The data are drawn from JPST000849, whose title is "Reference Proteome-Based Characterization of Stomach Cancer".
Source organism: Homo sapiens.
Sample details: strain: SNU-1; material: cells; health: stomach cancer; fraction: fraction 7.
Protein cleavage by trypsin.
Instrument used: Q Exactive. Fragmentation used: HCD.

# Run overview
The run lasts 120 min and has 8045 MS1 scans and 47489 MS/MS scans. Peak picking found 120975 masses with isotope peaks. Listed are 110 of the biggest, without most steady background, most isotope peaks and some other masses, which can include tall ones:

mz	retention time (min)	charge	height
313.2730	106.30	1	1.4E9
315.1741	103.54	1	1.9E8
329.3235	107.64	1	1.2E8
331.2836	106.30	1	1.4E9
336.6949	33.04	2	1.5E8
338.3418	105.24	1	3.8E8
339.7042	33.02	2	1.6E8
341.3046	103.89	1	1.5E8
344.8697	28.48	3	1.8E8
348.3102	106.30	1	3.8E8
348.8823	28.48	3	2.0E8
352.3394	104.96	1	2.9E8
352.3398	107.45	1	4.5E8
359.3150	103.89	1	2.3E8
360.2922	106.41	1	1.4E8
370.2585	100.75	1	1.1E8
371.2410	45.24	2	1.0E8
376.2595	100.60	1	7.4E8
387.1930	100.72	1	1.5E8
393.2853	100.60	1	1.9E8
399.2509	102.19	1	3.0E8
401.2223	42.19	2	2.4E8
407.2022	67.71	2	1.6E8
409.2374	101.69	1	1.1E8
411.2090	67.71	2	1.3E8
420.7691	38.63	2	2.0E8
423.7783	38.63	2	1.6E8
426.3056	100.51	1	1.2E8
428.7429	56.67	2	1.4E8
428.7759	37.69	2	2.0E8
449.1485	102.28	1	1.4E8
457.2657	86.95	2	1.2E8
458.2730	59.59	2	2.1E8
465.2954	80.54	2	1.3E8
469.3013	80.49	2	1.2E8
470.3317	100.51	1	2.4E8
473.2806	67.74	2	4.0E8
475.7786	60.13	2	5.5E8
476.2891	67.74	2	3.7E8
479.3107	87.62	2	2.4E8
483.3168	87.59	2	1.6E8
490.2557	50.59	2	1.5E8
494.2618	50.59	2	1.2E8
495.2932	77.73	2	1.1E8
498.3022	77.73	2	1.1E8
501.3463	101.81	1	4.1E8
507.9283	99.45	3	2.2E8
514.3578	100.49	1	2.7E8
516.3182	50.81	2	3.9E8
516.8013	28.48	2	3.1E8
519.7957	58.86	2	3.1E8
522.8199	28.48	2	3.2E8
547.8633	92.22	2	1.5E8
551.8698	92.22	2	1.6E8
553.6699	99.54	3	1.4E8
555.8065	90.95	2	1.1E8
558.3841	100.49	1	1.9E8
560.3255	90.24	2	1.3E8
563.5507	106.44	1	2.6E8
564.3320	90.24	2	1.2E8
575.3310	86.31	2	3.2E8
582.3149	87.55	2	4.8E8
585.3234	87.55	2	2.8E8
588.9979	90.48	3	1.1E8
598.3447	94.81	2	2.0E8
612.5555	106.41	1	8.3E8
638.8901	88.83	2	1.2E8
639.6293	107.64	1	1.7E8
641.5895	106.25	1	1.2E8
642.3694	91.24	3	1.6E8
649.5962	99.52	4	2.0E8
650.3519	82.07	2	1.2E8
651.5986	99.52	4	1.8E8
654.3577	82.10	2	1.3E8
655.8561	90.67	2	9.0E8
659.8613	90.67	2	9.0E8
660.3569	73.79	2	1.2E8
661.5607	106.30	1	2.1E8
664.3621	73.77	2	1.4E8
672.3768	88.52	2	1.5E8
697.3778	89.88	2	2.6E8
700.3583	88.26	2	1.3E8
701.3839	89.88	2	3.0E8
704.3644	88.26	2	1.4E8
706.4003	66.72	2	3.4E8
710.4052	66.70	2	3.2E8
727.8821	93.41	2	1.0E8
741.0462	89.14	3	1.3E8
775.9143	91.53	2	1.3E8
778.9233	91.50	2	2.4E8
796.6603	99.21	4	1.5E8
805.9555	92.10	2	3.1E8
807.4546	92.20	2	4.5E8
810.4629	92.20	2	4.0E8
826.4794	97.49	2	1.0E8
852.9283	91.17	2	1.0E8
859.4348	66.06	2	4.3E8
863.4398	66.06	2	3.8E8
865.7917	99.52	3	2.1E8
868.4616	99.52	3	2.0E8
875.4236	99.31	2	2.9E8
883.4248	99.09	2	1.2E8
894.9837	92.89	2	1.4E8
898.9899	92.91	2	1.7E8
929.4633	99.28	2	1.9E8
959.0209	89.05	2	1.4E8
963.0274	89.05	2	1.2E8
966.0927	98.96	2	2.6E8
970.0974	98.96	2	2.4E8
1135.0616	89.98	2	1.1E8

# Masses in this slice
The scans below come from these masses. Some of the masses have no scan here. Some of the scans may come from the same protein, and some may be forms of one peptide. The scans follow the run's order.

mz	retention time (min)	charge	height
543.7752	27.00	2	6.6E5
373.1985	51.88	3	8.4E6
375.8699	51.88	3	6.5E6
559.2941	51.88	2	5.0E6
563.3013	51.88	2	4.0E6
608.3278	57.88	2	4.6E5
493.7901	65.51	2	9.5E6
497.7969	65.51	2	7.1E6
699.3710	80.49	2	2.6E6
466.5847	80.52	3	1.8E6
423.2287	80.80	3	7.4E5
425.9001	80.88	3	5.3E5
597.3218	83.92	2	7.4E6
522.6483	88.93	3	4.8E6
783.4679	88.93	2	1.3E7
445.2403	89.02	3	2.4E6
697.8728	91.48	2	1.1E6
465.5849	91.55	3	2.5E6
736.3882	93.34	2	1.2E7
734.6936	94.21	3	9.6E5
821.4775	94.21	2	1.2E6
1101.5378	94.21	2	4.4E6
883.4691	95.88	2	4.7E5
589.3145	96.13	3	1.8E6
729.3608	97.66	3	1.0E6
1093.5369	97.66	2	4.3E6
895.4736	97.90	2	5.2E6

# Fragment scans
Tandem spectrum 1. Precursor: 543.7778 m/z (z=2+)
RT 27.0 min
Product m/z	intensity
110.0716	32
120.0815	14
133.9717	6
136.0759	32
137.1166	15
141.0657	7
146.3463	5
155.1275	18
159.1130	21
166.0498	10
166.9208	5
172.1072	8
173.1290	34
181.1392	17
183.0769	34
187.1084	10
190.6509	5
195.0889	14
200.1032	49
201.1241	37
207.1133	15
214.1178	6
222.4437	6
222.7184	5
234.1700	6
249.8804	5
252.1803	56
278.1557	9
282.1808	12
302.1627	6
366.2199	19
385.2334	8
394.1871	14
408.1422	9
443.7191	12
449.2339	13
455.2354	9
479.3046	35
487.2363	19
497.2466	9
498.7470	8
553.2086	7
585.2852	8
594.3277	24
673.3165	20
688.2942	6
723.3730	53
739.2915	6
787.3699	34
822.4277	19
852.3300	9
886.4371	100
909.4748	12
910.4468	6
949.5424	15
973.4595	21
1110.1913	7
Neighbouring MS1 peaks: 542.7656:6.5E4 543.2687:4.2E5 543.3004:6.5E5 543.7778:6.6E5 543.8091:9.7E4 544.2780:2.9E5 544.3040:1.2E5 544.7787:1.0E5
Peak identities:
- 110.0716: Imm-H
- 120.0815: Imm-F
- 137.1166: y1-H2O
- 155.1275: y1
- 173.1290: a2
- 201.1241: b2
- 282.1808: b3-H2O
- 302.1627: y2
- 385.2334: y3-CH4SO
- 394.1871: y6^2
- 443.7191: y7^2
- 449.2339: y3
- 455.2354: y8-CH4SO^2
- 487.2363: y8^2
- 673.3165: y5
- 723.3730: y6-CH4SO
- 787.3699: y6
- 886.4371: y7
- 909.4748: y8-CH4SO
- 973.4595: y8
Candidate: LSVNSHFM(ox)K(+8)
How sure: 0.99
Protein: Acyl carrier protein, mitochondrial (NDUFAB1, O14561)

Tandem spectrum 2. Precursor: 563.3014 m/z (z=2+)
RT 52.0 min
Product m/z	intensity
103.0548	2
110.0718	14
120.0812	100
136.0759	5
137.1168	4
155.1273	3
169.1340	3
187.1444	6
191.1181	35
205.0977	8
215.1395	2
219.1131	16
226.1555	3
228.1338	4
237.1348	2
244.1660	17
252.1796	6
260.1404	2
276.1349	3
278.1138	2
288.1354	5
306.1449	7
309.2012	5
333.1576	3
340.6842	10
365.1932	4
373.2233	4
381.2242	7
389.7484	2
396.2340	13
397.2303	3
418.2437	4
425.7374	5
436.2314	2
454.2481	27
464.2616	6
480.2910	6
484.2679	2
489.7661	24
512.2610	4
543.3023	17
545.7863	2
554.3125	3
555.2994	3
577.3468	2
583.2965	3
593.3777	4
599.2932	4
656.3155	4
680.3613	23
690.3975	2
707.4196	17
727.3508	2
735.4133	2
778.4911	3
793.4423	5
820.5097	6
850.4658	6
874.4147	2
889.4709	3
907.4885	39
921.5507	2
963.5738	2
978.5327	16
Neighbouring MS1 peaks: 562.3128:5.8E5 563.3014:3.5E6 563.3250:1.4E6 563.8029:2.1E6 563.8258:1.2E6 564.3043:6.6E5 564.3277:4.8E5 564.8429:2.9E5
Peak identities:
- 110.0718: Imm-H
- 120.0812: Imm-F
- 137.1168: y1-H2O
- 155.1273: y1
- 191.1181: a2
- 219.1131: b2
- 228.1338: GGL internal
- 252.1796: y2
- 276.1349: b3
- 309.2012: y3
- 333.1576: b4
- 340.6842: y6^2
- 365.1932: GGLH internal
- 396.2340: y4
- 397.2303: y7^2
- 425.7374: y8^2
- 454.2481: y9^2
- 489.7661: y10^2
- 543.3023: y5
- 583.2965: b6
- 680.3613: y6
- 793.4423: y7
- 850.4658: y8
- 874.4147: b9
- 889.4709: y9-H2O
- 907.4885: y9
- 978.5327: y10
Candidate: FAGGLHFSGPK(+8)
How sure: 0.99
Protein: Neuroblast differentiation-associated protein AHNAK (AHNAK, Q09666)

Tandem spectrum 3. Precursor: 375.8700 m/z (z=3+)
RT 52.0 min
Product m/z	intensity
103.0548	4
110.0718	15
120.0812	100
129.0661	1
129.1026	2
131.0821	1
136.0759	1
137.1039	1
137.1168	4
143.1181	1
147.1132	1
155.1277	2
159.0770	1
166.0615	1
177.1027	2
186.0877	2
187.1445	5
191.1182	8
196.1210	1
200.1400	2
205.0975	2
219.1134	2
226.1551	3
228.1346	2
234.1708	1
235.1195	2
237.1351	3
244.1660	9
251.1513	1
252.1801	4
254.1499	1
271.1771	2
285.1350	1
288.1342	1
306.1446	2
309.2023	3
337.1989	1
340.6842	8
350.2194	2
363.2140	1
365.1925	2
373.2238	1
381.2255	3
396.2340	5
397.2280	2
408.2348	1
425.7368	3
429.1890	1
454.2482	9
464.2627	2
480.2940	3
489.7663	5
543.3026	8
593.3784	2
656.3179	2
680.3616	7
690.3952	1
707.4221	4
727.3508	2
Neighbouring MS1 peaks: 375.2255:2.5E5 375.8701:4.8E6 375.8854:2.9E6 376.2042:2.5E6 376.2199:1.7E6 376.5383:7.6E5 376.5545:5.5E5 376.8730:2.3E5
The same neutral mass as scan 2, in a different charge state and at about the same time. The peaks in common include that scan's y4, y5, y6, y6^2, y7^2, y8^2, y9^2 and y10^2.
Peak identities:
- 110.0718: Imm-H
- 120.0812: Imm-F
- 129.0661: AG internal
- 137.1168: y1-H2O
- 155.1277: y1
- 186.0877: AGG internal
- 191.1182: a2
- 219.1134: b2
- 228.1346: GGL internal
- 234.1708: y2-H2O
- 251.1513: LH internal
- 252.1801: y2
- 285.1350: HF internal
- 309.2023: y3
- 340.6842: y6^2
- 365.1925: GGLH internal
- 396.2340: y4
- 397.2280: y7^2
- 425.7368: y8^2
- 429.1890: HFSG internal
- 454.2482: y9^2
- 489.7663: y10^2
- 543.3026: y5
- 680.3616: y6
Candidate: FAGGLHFSGPK(+8)
How sure: 0.99
Protein: Neuroblast differentiation-associated protein AHNAK (AHNAK, Q09666)

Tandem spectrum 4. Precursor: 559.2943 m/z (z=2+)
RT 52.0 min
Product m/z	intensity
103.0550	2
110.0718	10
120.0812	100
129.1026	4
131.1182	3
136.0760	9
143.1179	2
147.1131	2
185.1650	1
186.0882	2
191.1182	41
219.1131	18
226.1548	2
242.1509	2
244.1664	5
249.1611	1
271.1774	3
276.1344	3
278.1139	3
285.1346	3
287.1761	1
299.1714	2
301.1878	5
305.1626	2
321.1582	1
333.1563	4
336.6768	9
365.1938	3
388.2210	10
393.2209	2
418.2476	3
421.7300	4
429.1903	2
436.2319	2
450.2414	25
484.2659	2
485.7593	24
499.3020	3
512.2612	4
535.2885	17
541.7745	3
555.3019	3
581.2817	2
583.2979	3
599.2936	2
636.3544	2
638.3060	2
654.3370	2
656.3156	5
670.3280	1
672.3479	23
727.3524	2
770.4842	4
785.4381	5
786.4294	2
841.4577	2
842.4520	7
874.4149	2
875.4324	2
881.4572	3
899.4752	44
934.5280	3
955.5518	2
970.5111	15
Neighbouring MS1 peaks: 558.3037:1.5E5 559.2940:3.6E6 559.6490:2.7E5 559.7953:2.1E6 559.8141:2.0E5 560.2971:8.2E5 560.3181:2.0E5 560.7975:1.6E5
Compared with scan 3, this peptide measures about 8.01 Da lighter. Shared peaks include scan 3's b2. Shifted by that mass: that scan's y1 to 147.1131, y2 to 244.1664, y3 to 301.1878, y4 to 388.2210, y5 to 535.2885.
Peak identities:
- 110.0718: Imm-H
- 120.0812: Imm-F
- 129.1026: y1-H2O
- 147.1131: y1
- 186.0882: AGG internal
- 191.1182: a2
- 219.1131: b2
- 226.1548: y2-H2O
- 244.1664: y2
- 276.1344: b3
- 285.1346: HF internal
- 299.1714: AGGL internal
- 301.1878: y3
- 305.1626: a4
- 333.1563: b4
- 336.6768: y6^2
- 365.1938: GGLH internal
- 388.2210: y4
- 393.2209: y7^2
- 421.7300: y8^2
- 429.1903: HFSG internal
- 450.2414: y9^2
- 485.7593: y10^2
- 535.2885: y5
- 555.3019: a6
- 583.2979: b6
- 654.3370: y6-H2O
- 672.3479: y6
- 785.4381: y7
- 842.4520: y8
- 874.4149: b9
- 881.4572: y9-H2O
- 899.4752: y9
- 970.5111: y10
Candidate: FAGGLHFSGPK
How sure: 0.99
Protein: Neuroblast differentiation-associated protein AHNAK (AHNAK, Q09666)

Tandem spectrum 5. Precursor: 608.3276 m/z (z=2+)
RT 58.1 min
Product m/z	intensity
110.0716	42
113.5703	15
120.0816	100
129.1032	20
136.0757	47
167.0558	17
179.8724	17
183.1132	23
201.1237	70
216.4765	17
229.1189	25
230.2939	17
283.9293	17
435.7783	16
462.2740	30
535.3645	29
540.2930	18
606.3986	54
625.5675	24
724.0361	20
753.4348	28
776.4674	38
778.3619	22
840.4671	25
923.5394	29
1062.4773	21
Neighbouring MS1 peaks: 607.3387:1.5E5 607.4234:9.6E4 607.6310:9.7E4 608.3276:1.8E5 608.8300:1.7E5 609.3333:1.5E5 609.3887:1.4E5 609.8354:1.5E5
Peak identities:
- 120.0816: Imm-F
- 201.1237: a2
- 229.1189: b2
- 535.3645: y5
- 606.3986: y6
- 753.4348: y7
- 776.4674: y8-CH4SO
- 840.4671: y8
- 923.5394: y9-CH4SO
Candidate: EVFSM(ox)AGVVVR(+6)
How sure: 0.99
Protein: Heterogeneous nuclear ribonucleoprotein M (HNRNPM, P52272)

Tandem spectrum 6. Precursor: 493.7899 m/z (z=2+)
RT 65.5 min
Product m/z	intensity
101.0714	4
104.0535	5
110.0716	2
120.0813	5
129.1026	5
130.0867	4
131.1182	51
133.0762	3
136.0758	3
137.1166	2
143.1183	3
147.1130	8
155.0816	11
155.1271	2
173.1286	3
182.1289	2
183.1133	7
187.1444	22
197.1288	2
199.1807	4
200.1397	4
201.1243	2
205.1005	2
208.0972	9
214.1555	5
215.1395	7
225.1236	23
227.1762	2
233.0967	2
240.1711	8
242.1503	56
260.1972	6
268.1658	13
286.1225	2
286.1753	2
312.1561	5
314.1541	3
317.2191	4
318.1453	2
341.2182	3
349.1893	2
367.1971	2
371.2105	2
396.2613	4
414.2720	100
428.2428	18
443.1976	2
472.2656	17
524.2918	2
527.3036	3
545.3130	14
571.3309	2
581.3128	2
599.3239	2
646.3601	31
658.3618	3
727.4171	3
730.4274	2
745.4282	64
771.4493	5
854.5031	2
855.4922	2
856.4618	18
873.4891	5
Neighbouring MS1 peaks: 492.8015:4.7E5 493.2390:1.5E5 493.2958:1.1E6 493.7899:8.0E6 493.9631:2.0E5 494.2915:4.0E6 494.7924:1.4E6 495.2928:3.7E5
Peak identities:
- 101.0714: Imm-Q
- 104.0535: Imm-M
- 129.1026: y1-H2O
- 130.0867: y1-NH3
- 147.1130: y1
- 155.0816: PG internal
- 173.1286: VT-CO internal
- 183.1133: VT-H2O internal
- 201.1243: VT internal
- 205.1005: TM-CO internal
- 214.1555: a2
- 225.1236: b2-NH3
- 233.0967: TM internal
- 242.1503: b2
- 260.1972: y2
- 268.1658: PGI internal
- 286.1225: MPG internal
- 317.2191: y3
- 341.2182: b3
- 396.2613: y4-H2O
- 414.2720: y4
- 428.2428: y8-H2O^2
- 545.3130: y5
- 646.3601: y6
- 727.4171: y7-H2O
- 745.4282: y7
- 856.4618: y8-NH3
- 873.4891: y8
Candidate: LQVTMPGIK
How sure: 0.99
Protein: Neuroblast differentiation-associated protein AHNAK (AHNAK, Q09666)

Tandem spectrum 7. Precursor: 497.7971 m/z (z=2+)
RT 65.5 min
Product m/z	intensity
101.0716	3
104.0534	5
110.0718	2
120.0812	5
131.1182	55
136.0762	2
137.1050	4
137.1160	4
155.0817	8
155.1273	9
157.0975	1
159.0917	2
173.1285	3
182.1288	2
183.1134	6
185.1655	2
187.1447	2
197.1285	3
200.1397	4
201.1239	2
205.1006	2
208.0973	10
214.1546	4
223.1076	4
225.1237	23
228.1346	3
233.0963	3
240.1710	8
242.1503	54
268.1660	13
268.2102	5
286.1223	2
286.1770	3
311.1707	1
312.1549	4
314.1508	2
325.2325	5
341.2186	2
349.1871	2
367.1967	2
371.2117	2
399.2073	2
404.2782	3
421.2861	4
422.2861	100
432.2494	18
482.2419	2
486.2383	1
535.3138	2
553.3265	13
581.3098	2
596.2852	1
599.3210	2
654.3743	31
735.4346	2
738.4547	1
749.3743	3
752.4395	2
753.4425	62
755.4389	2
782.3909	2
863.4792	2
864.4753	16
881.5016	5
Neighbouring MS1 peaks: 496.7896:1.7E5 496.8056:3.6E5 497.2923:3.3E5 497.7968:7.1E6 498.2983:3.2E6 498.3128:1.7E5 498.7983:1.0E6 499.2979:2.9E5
Relative to scan 6, the neutral mass is about 8.01 Da heavier. The peaks in common include that scan's b2 and b3. Shifted by that mass: scan 6's y1 to 155.1273, y2 to 268.2102, y3 to 325.2325, y4 to 422.2861, y5 to 553.3265.
Peak identities:
- 101.0716: Imm-Q
- 104.0534: Imm-M
- 137.1160: y1-H2O
- 155.0817: PG internal
- 155.1273: y1
- 173.1285: VT-CO internal
- 183.1134: VT-H2O internal
- 200.1397: QV-CO internal
- 201.1239: VT internal
- 205.1006: TM-CO internal
- 214.1546: a2
- 225.1237: b2-NH3
- 228.1346: QV internal
- 233.0963: TM internal
- 242.1503: b2
- 268.1660: PGI internal
- 268.2102: y2
- 286.1223: MPG internal
- 325.2325: y3
- 341.2186: b3
- 399.2073: MPGI internal
- 404.2782: y4-H2O
- 422.2861: y4
- 432.2494: y8-H2O^2
- 553.3265: y5
- 654.3743: y6
- 735.4346: y7-H2O
- 753.4425: y7
- 864.4753: y8-NH3
- 881.5016: y8
Candidate: LQVTMPGIK(+8)
How sure: 0.99
Protein: Neuroblast differentiation-associated protein AHNAK (AHNAK, Q09666)

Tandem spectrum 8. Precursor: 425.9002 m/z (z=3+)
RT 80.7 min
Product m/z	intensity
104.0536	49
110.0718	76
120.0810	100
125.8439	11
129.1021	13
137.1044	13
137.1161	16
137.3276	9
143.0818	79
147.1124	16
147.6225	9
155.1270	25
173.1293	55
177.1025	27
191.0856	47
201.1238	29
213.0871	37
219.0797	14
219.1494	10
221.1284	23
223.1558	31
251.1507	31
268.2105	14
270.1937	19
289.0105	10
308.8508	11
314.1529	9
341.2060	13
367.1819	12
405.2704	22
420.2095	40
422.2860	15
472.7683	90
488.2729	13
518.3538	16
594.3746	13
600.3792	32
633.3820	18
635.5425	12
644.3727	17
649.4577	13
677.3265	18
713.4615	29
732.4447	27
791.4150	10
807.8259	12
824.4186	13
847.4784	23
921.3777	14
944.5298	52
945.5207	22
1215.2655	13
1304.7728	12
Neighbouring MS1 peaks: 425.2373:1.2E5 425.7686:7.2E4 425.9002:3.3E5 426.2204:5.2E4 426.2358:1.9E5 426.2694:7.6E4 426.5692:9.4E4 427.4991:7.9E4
Peak identities:
- 104.0536: Imm-M
- 110.0718: Imm-H
- 137.1161: y1-H2O
- 155.1270: y1
- 173.1293: a2
- 201.1238: b2
- 268.2105: y2
- 314.1529: b3-H2O
- 405.2704: y3
- 472.7683: y8^2
- 518.3538: y4
- 633.3820: y5
- 677.3265: PDVDLH internal
- 732.4447: y6
- 847.4784: y7
- 944.5298: y8
Candidate: ISMPDVDLHLK(+8)
How sure: 0.99
Protein: Neuroblast differentiation-associated protein AHNAK (AHNAK, Q09666)

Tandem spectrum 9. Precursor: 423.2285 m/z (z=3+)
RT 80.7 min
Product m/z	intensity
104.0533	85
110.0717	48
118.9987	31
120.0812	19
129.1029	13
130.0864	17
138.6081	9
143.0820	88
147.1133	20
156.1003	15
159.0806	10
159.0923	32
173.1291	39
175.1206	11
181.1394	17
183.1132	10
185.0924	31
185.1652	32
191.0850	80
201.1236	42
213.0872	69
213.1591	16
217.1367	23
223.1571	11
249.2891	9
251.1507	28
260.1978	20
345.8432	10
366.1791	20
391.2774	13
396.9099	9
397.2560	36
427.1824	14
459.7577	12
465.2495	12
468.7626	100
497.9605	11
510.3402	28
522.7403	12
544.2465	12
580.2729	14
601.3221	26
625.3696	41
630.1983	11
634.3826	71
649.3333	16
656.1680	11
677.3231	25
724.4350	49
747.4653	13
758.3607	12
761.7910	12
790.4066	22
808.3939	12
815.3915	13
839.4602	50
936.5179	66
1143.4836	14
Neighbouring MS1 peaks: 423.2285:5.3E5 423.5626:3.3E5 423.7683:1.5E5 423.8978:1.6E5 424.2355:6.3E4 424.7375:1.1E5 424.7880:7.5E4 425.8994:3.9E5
Compared with scan 8, the neutral mass is about 8.02 Da lighter. Recurring here: scan 8's b2. Shifted by that mass: that scan's y1 to 147.1133, y2 to 260.1978, y3 to 397.2560, y4 to 510.3402, y5 to 625.3696.
Peak identities:
- 104.0533: Imm-M
- 110.0717: Imm-H
- 129.1029: y1-H2O
- 130.0864: y1-NH3
- 147.1133: y1
- 173.1291: a2
- 183.1132: b2-H2O
- 185.0924: PD-CO internal
- 201.1236: b2
- 213.0872: PD internal
- 223.1571: LH-CO internal
- 251.1507: LH internal
- 260.1978: y2
- 366.1791: DLH internal
- 397.2560: y3
- 427.1824: PDVD internal
- 459.7577: y8-H2O^2
- 465.2495: VDLH internal
- 468.7626: y8^2
- 510.3402: y4
- 544.2465: b5
- 625.3696: y5
- 677.3231: PDVDLH internal
- 724.4350: y6
- 839.4602: y7
- 936.5179: y8
Candidate: ISMPDVDLHLK
How sure: 0.99
Protein: Neuroblast differentiation-associated protein AHNAK (AHNAK, Q09666)

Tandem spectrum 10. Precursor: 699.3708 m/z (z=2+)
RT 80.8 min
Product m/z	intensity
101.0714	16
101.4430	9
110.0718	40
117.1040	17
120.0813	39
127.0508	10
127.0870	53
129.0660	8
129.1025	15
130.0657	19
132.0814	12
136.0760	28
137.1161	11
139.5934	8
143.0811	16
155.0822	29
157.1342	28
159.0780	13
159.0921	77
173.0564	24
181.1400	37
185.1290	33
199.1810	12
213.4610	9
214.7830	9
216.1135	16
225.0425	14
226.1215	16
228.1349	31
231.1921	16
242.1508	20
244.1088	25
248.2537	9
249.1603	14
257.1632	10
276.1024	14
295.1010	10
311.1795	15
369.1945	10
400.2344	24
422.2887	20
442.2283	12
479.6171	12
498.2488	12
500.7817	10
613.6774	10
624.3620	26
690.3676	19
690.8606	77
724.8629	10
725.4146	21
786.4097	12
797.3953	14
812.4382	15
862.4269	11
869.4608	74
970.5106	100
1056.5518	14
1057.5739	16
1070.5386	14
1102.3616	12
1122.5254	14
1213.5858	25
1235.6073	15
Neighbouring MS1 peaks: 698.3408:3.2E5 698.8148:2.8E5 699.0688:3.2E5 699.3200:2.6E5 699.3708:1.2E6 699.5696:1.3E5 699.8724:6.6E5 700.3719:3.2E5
Peak identities:
- 157.1342: a2
- 159.0921: Imm-W
- 181.1400: y1
- 185.1290: b2
- 242.1508: b3
- 624.3620: y6
- 690.3676: precursor-H2O^2
- 690.8606: precursor-NH3^2
- 725.4146: y7
- 812.4382: y8
- 869.4608: y9
- 970.5106: y10
Candidate: ALGWTGSTGAALMR(+6)
How sure: 0.99
Protein: Cytoplasmic 60S subunit biogenesis factor ZNF622 (ZNF622, Q969S3)

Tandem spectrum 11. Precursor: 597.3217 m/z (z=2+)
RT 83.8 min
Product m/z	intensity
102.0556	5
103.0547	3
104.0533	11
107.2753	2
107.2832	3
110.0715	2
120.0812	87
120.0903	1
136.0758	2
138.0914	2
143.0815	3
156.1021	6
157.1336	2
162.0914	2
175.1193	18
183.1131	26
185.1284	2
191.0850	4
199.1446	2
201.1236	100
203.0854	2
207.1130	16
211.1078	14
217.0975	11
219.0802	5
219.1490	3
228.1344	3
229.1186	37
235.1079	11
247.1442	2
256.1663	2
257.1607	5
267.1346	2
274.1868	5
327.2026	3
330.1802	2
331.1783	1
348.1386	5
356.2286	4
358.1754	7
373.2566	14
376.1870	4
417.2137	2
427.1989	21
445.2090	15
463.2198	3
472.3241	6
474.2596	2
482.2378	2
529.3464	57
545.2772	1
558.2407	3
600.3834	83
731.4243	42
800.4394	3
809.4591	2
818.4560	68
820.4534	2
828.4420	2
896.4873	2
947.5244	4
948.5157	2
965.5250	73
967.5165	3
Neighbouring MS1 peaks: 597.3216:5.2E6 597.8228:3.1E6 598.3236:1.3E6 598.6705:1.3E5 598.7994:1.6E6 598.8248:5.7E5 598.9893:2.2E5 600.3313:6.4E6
Against scan 5, the neutral mass is about 22.01 Da lighter. Shared peaks include scan 5's b2. Shifted by that mass: that scan's y7 to 731.4243, y8 to 818.4560.
Peak identities:
- 102.0556: a1
- 104.0533: Imm-M
- 120.0812: Imm-F
- 175.1193: y1
- 191.0850: SM-CO internal
- 199.1446: VV internal
- 201.1236: a2
- 203.0854: MA internal
- 207.1130: FS-CO internal
- 211.1078: b2-H2O
- 217.0975: FS-H2O internal
- 219.0802: SM internal
- 219.1490: VF-CO internal
- 228.1344: AGV internal
- 229.1186: b2
- 235.1079: FS internal
- 247.1442: VF internal
- 256.1663: GVV internal
- 257.1607: y2-NH3
- 274.1868: y2
- 327.2026: AGVV internal
- 356.2286: y3-NH3
- 358.1754: b3-H2O
- 373.2566: y3
- 376.1870: b3
- 445.2090: b4-H2O
- 463.2198: b4
- 472.3241: y4
- 474.2596: y9-H2O^2
- 529.3464: y5
- 600.3834: y6
- 731.4243: y7
- 800.4394: y8-H2O
- 818.4560: y8
- 965.5250: y9
Candidate: EVFSMAGVVVR
How sure: 0.99
Protein: Heterogeneous nuclear ribonucleoprotein M (HNRNPM, P52272)

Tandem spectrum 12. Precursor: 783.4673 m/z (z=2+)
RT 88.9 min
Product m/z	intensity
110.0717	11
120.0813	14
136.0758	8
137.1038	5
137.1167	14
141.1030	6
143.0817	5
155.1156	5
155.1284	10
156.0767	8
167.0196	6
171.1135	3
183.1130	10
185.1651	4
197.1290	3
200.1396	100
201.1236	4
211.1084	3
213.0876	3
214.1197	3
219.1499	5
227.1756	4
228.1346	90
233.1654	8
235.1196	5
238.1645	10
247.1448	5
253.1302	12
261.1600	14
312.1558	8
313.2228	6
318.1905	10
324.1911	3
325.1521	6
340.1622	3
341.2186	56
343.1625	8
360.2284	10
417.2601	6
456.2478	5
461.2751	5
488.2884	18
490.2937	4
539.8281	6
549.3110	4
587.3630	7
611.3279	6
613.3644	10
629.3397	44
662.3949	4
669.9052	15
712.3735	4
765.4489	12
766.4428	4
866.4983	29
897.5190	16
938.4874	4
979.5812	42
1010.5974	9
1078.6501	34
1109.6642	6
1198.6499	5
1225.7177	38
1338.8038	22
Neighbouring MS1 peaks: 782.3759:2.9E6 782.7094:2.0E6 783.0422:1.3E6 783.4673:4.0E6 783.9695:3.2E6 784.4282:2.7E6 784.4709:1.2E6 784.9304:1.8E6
Peak identities:
- 120.0813: Imm-F
- 136.0758: Imm-Y
- 200.1396: a2
- 211.1084: b2-NH3
- 219.1499: FV-CO internal
- 227.1756: IL internal
- 228.1346: b2
- 233.1654: LF-CO internal
- 247.1448: FV internal
- 261.1600: LF internal
- 313.2228: a3
- 324.1911: b3-NH3
- 341.2186: b3
- 360.2284: LFV internal
- 461.2751: FVIT internal
- 488.2884: b4
- 490.2937: y8^2
- 539.8281: y9^2
- 613.3644: y10^2
- 669.9052: y11^2
- 765.4489: y6
- 866.4983: y7
- 979.5812: y8
- 1078.6501: y9
- 1225.7177: y10
- 1338.8038: y11
Candidate: NILFVITKLDVYK
How sure: 0.99
Protein: Nascent polypeptide-associated complex subunit alpha-2 (NACA2, Q9H009)

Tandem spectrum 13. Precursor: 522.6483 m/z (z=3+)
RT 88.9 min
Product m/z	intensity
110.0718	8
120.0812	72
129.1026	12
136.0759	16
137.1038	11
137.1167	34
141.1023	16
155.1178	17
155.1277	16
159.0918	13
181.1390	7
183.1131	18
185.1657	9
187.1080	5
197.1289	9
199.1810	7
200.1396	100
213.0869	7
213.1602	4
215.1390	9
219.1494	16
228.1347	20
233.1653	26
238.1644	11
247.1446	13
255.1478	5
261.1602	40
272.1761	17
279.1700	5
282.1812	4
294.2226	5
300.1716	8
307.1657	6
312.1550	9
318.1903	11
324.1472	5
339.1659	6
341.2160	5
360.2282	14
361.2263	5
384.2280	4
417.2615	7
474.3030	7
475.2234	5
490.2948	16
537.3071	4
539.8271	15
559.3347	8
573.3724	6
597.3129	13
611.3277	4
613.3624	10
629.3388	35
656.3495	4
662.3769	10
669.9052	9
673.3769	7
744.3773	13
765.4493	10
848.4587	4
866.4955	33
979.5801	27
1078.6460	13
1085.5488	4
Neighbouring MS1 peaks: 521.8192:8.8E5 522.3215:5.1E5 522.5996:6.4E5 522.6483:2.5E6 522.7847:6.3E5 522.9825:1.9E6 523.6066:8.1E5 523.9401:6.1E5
The same neutral mass as scan 12, in a different charge state and at about the same time. The peaks in common include that scan's y6, y7, y8, y8^2, y9, y9^2, y10^2 and y11^2.
Peak identities:
- 120.0812: Imm-F
- 129.1026: y1-H2O
- 136.0759: Imm-Y
- 200.1396: a2
- 228.1347: b2
- 341.2160: b3
- 360.2282: LFV internal
- 490.2948: y8^2
- 539.8271: y9^2
- 613.3624: y10^2
- 669.9052: y11^2
- 765.4493: y6
- 866.4955: y7
- 979.5801: y8
- 1078.6460: y9
Candidate: NILFVITKLDVYK
How sure: 0.99
Protein: Nascent polypeptide-associated complex subunit alpha-2 (NACA2, Q9H009)

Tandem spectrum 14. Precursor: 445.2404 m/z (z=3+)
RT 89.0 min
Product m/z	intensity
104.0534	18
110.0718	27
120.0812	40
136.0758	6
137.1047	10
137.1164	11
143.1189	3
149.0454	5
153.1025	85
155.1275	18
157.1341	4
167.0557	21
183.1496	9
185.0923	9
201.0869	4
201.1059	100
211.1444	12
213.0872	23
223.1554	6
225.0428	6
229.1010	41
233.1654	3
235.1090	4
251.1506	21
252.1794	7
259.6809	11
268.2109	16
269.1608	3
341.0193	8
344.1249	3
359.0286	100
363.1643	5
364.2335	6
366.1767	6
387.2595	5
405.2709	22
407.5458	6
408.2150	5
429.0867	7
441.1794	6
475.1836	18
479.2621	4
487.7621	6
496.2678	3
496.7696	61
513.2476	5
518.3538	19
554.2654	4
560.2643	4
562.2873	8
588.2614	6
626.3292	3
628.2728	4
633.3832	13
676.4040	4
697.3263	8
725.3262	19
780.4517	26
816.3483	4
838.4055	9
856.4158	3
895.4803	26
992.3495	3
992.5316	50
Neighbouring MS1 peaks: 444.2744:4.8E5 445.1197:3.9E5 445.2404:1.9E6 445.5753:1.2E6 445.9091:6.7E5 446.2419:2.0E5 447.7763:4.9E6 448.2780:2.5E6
Peak identities:
- 104.0534: Imm-M
- 110.0718: Imm-H
- 120.0812: Imm-F
- 137.1164: y1-H2O
- 155.1275: y1
- 183.1496: a2
- 211.1444: b2
- 259.6809: y4^2
- 268.2109: y2
- 364.2335: LHL internal
- 366.1767: DLH internal
- 387.2595: y3-H2O
- 405.2709: y3
- 407.5458: y10^3
- 441.1794: PMPD internal
- 475.1836: PDFD internal
- 479.2621: DLHL internal
- 487.7621: y8-H2O^2
- 496.7696: y8^2
- 513.2476: FDLH internal
- 518.3538: y4
- 554.2654: b5
- 562.2873: y9^2
- 633.3832: y5
- 725.3262: PDFDLH internal
- 780.4517: y6
- 895.4803: y7
- 992.5316: y8
Candidate: IPMPDFDLHLK(+8)
How sure: 0.99
Protein: Neuroblast differentiation-associated protein AHNAK (AHNAK, Q09666)

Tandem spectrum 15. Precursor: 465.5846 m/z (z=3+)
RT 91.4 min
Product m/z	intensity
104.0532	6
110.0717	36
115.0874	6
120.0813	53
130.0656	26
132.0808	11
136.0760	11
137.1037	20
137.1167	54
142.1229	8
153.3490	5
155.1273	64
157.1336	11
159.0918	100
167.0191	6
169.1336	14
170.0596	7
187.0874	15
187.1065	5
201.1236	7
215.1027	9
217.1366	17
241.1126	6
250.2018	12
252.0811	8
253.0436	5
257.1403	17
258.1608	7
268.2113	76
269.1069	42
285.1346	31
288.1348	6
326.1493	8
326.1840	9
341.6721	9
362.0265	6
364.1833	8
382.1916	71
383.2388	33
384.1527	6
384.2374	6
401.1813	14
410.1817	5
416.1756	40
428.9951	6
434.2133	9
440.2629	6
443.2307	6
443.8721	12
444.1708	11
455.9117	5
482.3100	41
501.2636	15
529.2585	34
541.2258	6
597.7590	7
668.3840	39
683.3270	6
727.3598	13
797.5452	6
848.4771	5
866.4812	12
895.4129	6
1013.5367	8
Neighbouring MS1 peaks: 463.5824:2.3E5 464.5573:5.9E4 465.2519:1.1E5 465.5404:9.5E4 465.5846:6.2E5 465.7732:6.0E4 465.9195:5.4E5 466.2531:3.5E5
Peak identities:
- 104.0532: Imm-M
- 110.0717: Imm-H
- 120.0813: Imm-F
- 137.1167: y1-H2O
- 155.1273: y1
- 159.0918: Imm-W
- 187.1065: VD-CO internal
- 215.1027: VD internal
- 217.1366: a2
- 241.1126: MH-CO internal
- 250.2018: y2-H2O
- 257.1403: HF-CO internal
- 268.2113: y2
- 269.1069: MH internal
- 285.1346: HF internal
- 288.1348: TW internal
- 326.1840: y5-NH3^2
- 364.1833: b6^2
- 382.1916: b3
- 383.2388: y3
- 401.1813: WVD internal
- 416.1756: MHF internal
- 482.3100: y4
- 501.2636: a4
- 529.2585: b4
- 668.3840: y5
- 727.3598: b6
- 848.4771: y7-H2O
- 866.4812: y7
Candidate: IMHFPTWVDLK(+8)
How sure: 0.99
Protein: ATP-dependent RNA helicase DDX1 (DDX1, Q92499)

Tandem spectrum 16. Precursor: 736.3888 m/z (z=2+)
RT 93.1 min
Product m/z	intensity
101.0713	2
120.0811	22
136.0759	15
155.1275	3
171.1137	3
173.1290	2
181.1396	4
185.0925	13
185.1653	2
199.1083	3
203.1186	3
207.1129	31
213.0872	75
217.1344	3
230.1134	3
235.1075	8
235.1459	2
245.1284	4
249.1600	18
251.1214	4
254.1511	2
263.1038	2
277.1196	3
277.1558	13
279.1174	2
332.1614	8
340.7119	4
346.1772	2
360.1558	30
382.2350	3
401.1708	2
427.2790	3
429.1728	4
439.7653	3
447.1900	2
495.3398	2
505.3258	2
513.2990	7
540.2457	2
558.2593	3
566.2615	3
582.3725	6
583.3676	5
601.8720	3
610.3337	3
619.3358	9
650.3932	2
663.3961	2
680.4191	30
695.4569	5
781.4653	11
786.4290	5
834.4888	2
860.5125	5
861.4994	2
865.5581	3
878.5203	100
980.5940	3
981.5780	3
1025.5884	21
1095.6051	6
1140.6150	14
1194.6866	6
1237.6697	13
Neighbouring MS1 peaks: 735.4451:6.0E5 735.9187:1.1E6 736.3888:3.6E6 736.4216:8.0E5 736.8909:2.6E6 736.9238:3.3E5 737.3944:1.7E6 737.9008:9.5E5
Peak identities:
- 120.0811: Imm-F
- 171.1137: PT-CO internal
- 181.1396: y1
- 185.0925: PD-CO internal
- 199.1083: PT internal
- 207.1129: a2
- 213.0872: PD internal
- 217.1344: FP-CO internal
- 235.1075: b2
- 245.1284: FP internal
- 254.1511: PGV internal
- 263.1038: DF internal
- 332.1614: b3
- 340.7119: y6^2
- 346.1772: FPT internal
- 360.1558: FPD internal
- 382.2350: y7-H2O^2
- 427.2790: y3
- 429.1728: b4-H2O
- 439.7653: y8^2
- 447.1900: b4
- 513.2990: y9^2
- 558.2593: PDFPT internal
- 583.3676: y5
- 610.3337: y11-H2O^2
- 619.3358: y11^2
- 663.3961: y6-NH3
- 680.4191: y6
- 781.4653: y7
- 860.5125: y8-H2O
- 861.4994: y8-NH3
- 878.5203: y8
- 1025.5884: y9
- 1140.6150: y10
- 1237.6697: y11
Candidate: SFPDFPTPGVVFR(+6)
How sure: 0.99
Protein: Adenine phosphoribosyltransferase (APRT, P07741)

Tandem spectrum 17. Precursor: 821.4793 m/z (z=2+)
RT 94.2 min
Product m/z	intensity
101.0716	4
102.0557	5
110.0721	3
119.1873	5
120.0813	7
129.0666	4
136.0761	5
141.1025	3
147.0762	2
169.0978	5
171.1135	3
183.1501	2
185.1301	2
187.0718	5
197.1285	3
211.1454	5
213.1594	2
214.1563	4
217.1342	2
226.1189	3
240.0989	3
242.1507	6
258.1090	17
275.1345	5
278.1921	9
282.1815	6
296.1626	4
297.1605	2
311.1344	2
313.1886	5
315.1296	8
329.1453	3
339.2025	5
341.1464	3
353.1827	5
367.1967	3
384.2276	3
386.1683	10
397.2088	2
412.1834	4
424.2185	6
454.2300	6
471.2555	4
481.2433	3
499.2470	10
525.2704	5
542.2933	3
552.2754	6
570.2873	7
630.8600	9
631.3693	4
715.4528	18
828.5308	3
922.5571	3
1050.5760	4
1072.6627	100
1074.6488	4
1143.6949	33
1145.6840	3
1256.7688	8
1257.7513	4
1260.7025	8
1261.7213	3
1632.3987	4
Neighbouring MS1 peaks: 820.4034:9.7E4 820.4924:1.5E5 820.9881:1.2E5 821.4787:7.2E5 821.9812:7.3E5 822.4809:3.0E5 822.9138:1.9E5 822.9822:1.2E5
Peak identities:
- 101.0716: a2
- 102.0557: Imm-E
- 120.0813: Imm-F
- 129.0666: b2
- 141.1025: AP-CO internal
- 169.0978: AP internal
- 183.1501: LP-CO internal
- 185.1301: LA internal
- 187.0718: GE internal
- 197.1285: VP internal
- 211.1454: LP internal
- 213.1594: LV internal
- 214.1563: QL-CO internal
- 226.1189: PQ internal
- 240.0989: b3-H2O
- 242.1507: QL internal
- 258.1090: b3
- 278.1921: y2
- 282.1815: LAP internal
- 313.1886: QLA internal
- 315.1296: GEQ internal
- 339.2025: LPQ internal
- 386.1683: b4
- 471.2555: a5
- 481.2433: b5-H2O
- 499.2470: b5
- 542.2933: a6
- 552.2754: b6-H2O
- 570.2873: b6
- 715.4528: y6
- 828.5308: y7
- 1072.6627: y9
- 1143.6949: y10
- 1256.7688: y11
Candidate: AGEQLAPFLPQLVPR(+6)
How sure: 0.99
Protein: Proteasome adapter and scaffold protein ECM29 (ECPAS, Q5VYK3)

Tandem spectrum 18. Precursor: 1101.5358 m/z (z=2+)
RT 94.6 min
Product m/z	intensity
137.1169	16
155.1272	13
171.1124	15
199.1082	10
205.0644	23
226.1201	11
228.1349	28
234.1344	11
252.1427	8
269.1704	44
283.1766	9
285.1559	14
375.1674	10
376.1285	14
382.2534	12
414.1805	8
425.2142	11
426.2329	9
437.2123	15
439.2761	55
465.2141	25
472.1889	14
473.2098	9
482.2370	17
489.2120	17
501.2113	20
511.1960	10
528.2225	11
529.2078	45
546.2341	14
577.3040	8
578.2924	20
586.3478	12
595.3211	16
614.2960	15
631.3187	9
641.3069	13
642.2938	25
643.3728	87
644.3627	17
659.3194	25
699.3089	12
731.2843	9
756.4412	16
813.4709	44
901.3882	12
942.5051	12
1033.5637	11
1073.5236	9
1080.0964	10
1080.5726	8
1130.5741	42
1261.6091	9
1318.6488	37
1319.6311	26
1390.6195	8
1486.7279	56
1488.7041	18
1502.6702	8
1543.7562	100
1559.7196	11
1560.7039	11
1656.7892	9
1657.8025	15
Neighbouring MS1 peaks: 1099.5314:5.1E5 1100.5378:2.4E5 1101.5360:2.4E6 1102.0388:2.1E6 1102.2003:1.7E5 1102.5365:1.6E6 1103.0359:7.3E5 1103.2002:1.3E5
Peak identities:
- 137.1169: y1-H2O
- 155.1272: y1
- 171.1124: b2
- 205.0644: GM(ox) internal
- 226.1201: GPA internal
- 228.1349: b3
- 252.1427: y2-NH3
- 269.1704: y2
- 285.1559: GNI internal
- 375.1674: b4
- 376.1285: GM(ox)GN internal
- 382.2534: y3
- 414.1805: b5-H2O
- 439.2761: y4
- 482.2370: b6-CH4SO
- 528.2225: b6-H2O
- 529.2078: b6-NH3
- 546.2341: b6
- 586.3478: y5
- 595.3211: b7-CH4SO
- 631.3187: y12^2
- 641.3069: b7-H2O
- 642.2938: b7-NH3
- 643.3728: y6
- 659.3194: b7
- 699.3089: b8-NH3
- 756.4412: y7
- 813.4709: y8
- 942.5051: y9
- 1130.5741: y11
- 1261.6091: y12
- 1318.6488: y13
- 1486.7279: y15
- 1543.7562: y16
- 1559.7196: b17
Candidate: GIGM(ox)GNIGPAGMGMEGIGFGINK(+8)
How sure: 0.99
Protein: Heterogeneous nuclear ribonucleoprotein M (HNRNPM, P52272)

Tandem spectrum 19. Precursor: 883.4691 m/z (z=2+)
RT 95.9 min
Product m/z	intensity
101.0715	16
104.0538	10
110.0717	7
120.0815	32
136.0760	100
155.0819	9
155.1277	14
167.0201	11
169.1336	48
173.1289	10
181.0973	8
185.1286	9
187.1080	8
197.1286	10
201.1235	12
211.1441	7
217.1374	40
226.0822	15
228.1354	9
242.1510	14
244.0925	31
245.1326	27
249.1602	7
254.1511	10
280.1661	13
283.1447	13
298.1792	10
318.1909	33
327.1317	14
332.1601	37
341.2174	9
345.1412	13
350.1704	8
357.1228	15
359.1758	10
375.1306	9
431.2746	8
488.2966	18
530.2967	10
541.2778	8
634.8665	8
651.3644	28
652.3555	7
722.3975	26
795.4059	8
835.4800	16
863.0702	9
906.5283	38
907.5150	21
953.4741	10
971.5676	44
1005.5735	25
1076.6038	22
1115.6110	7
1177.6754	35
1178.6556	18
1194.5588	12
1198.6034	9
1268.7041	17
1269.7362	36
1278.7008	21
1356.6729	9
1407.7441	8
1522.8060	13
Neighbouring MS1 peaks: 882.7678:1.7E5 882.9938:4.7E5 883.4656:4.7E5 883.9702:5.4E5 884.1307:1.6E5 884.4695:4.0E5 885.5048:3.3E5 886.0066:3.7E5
Peak identities:
- 104.0538: Imm-M
- 136.0760: Imm-Y
- 155.1277: y1
- 185.1286: AL internal
- 217.1374: a2
- 226.0822: NE-H2O internal
- 242.1510: AVA internal
- 244.0925: NE internal
- 245.1326: b2
- 318.1909: y2
- 327.1317: NET-H2O internal
- 345.1412: NET internal
- 357.1228: MNE-H2O internal
- 359.1758: b3
- 375.1306: MNE internal
- 431.2746: y3
- 488.2966: y4
- 530.2967: y10-NH3^2
- 651.3644: y5
- 722.3975: y6
- 835.4800: y7
- 906.5283: y8
- 1005.5735: y9
- 1177.6754: y11
- 1278.7008: y12
- 1407.7441: y13
Candidate: LMNETTAVALAYGIYK(+8)
How sure: 0.99
Protein: Heat shock 70 kDa protein 4L (HSPA4L, O95757) (or a close relative)

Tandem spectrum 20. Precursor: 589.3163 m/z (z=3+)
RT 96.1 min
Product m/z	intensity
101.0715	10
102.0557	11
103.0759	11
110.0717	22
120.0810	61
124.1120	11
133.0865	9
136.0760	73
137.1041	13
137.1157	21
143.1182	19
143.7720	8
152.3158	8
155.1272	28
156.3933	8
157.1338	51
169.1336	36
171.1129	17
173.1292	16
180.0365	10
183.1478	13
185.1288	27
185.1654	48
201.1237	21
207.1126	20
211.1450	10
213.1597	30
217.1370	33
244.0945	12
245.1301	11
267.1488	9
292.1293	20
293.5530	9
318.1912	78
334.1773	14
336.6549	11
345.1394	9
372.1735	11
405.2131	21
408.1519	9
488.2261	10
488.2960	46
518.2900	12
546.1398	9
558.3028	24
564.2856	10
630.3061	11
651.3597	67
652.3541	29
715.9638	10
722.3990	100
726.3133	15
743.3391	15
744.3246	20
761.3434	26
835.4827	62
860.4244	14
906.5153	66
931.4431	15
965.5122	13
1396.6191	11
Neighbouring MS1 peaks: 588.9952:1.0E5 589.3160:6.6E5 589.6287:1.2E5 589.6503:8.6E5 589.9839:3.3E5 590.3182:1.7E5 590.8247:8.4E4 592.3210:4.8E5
Same neutral mass as scan 19, at another charge and at about the same time. The peaks in common include that scan's b2, y1, y2, y4, y5, y6, y7 and y8.
Peak identities:
- 102.0557: Imm-E
- 136.0760: Imm-Y
- 137.1157: y1-H2O
- 143.1182: AV-CO internal
- 155.1272: y1
- 157.1338: AL-CO internal
- 171.1129: AV internal
- 185.1288: AL internal
- 217.1370: a2
- 244.0945: NE internal
- 245.1301: b2
- 292.1293: AYG internal
- 318.1912: y2
- 334.1773: YGI internal
- 345.1394: NET internal
- 405.2131: LAYG internal
- 488.2261: b4
- 488.2960: y4
- 651.3597: y5
- 722.3990: y6
- 743.3391: b7-H2O
- 744.3246: b7-NH3
- 761.3434: b7
- 835.4827: y7
- 860.4244: b8
- 906.5153: y8
- 931.4431: b9
Candidate: LMNETTAVALAYGIYK(+8)
How sure: 0.99
Protein: Heat shock 70 kDa protein 4L (HSPA4L, O95757) (or a close relative)

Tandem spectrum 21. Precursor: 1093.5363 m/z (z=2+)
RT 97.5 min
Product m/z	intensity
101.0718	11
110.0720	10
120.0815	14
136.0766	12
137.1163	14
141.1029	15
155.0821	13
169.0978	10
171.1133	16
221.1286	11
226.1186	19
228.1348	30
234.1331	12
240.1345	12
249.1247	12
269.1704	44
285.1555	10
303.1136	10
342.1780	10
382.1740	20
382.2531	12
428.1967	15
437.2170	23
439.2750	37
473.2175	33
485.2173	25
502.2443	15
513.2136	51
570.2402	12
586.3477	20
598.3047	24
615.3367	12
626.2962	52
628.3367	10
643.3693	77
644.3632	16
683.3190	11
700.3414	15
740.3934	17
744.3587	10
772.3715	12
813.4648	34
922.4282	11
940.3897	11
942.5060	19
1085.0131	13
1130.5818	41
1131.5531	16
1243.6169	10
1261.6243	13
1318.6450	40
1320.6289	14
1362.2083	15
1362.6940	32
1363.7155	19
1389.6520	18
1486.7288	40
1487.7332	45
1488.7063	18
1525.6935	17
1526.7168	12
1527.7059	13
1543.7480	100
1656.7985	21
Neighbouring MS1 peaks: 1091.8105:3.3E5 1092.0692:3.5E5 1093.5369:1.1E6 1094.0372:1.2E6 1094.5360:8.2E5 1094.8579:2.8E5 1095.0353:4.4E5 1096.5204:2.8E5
Relative to scan 18, this peptide measures about 16.00 Da lighter. The peaks in common include scan 18's y6, y8, y9, y11, y12, y13, y15 and y16.
Peak identities:
- 120.0815: Imm-F
- 137.1163: y1-H2O
- 141.1029: PA-CO internal
- 155.0821: GP internal
- 169.0978: PA internal
- 171.1133: b2
- 226.1186: GPA internal
- 228.1348: b3
- 269.1704: y2
- 285.1555: GNI internal
- 303.1136: MGN internal
- 342.1780: GNIG internal
- 382.2531: y3
- 439.2750: y4
- 513.2136: b6-NH3
- 586.3477: y5
- 626.2962: b7-NH3
- 643.3693: y6
- 683.3190: b8-NH3
- 700.3414: b8
- 772.3715: y16^2
- 813.4648: y8
- 942.5060: y9
- 1085.0131: precursor-NH3^2
- 1130.5818: y11
- 1243.6169: y12-H2O
- 1261.6243: y12
- 1318.6450: y13
- 1389.6520: y14
- 1486.7288: y15
- 1487.7332: y15+i
- 1525.6935: b17-H2O
- 1526.7168: y16-NH3
- 1543.7480: y16
Candidate: GIGMGNIGPAGMGMEGIGFGINK(+8)
How sure: 0.99
Protein: Heterogeneous nuclear ribonucleoprotein M (HNRNPM, P52272)

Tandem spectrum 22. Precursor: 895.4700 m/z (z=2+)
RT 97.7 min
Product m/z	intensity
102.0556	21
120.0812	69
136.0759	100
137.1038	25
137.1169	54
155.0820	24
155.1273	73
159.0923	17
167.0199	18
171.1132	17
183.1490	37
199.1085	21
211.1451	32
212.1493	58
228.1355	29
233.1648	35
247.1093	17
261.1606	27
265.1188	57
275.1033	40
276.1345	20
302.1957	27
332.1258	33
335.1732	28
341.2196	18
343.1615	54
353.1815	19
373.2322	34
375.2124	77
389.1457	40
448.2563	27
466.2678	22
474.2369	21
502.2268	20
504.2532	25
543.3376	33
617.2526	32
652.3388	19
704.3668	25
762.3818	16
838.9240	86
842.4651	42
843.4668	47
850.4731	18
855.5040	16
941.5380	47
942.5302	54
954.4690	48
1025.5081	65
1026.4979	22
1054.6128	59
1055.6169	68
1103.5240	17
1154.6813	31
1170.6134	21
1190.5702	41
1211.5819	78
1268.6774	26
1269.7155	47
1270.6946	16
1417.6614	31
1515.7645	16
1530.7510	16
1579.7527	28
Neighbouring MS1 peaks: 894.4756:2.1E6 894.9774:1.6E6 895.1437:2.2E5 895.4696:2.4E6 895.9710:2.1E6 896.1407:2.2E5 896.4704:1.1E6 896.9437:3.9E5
Peak identities:
- 102.0556: Imm-E
- 136.0759: Imm-Y
- 137.1169: y1-H2O
- 155.1273: y1
- 159.0923: Imm-W
- 183.1490: a2
- 211.1451: b2
- 212.1493: y2
- 353.1815: PGPT internal
- 375.2124: y3
- 448.2563: b5-H2O
- 466.2678: b5
- 504.2532: y4
- 704.3668: y6
- 838.9240: y15^2
- 954.4690: y8
- 1025.5081: y9
- 1211.5819: y10
- 1268.6774: b12-H2O
Candidate: LPGPTLWASYSLEYGK(+8)
How sure: 0.99
Protein: Adenine phosphoribosyltransferase (APRT, P07741)

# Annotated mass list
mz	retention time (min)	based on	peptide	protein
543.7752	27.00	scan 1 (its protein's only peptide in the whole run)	LSVNSHFM(ox)K(+8)	NDUFAB1 (rests on one peptide)
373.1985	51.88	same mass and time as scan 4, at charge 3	FAGGLHFSGPK	AHNAK
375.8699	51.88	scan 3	FAGGLHFSGPK(+8)	AHNAK
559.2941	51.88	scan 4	FAGGLHFSGPK	AHNAK
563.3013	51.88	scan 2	FAGGLHFSGPK(+8)	AHNAK
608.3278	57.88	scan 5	EVFSM(ox)AGVVVR(+6)	HNRNPM
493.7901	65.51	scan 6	LQVTMPGIK	AHNAK
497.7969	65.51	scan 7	LQVTMPGIK(+8)	AHNAK
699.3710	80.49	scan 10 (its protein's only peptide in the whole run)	ALGWTGSTGAALMR(+6)	ZNF622 (rests on one peptide)
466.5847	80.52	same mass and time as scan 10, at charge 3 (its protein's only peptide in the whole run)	ALGWTGSTGAALMR(+6)	ZNF622 (rests on one peptide)
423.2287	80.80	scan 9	ISMPDVDLHLK	AHNAK
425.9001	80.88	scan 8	ISMPDVDLHLK(+8)	AHNAK
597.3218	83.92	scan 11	EVFSMAGVVVR	HNRNPM
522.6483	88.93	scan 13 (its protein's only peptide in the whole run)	NILFVITKLDVYK	NACA2 (rests on one peptide)
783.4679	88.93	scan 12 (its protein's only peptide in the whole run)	NILFVITKLDVYK	NACA2 (rests on one peptide)
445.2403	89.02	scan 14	IPMPDFDLHLK(+8)	AHNAK
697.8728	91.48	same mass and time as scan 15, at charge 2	IMHFPTWVDLK(+8)	DDX1
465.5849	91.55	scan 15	IMHFPTWVDLK(+8)	DDX1
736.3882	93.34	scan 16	SFPDFPTPGVVFR(+6)	APRT
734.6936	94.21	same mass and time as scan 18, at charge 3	GIGM(ox)GNIGPAGMGMEGIGFGINK(+8)	HNRNPM
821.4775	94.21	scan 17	AGEQLAPFLPQLVPR(+6)	ECPAS
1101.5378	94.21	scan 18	GIGM(ox)GNIGPAGMGMEGIGFGINK(+8)	HNRNPM
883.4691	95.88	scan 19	LMNETTAVALAYGIYK(+8)	HSPA4L (or a close relative)
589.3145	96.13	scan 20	LMNETTAVALAYGIYK(+8)	HSPA4L (or a close relative)
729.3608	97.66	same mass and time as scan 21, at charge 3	GIGMGNIGPAGMGMEGIGFGINK(+8)	HNRNPM
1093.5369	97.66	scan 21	GIGMGNIGPAGMGMEGIGFGINK(+8)	HNRNPM
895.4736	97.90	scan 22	LPGPTLWASYSLEYGK(+8)	APRT

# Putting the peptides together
- Scans 2, 3, 4, 6, 7, 8, 9 and 14: 4 peptides of Neuroblast differentiation-associated protein AHNAK (AHNAK, Q09666). These scans cover residues 244-252, 818-828, 2963-2973 and 5613-5623 of its 5890 residues.
- Scans 5, 11, 18 and 21: 2 peptides of Heterogeneous nuclear ribonucleoprotein M (HNRNPM, P52272). These scans cover residues 222-232 and 323-345 of its 730 residues.
- Scans 16 and 22: 2 peptides of Adenine phosphoribosyltransferase (APRT, P07741). These scans cover residues 15-27 and 92-107 of its 180 residues.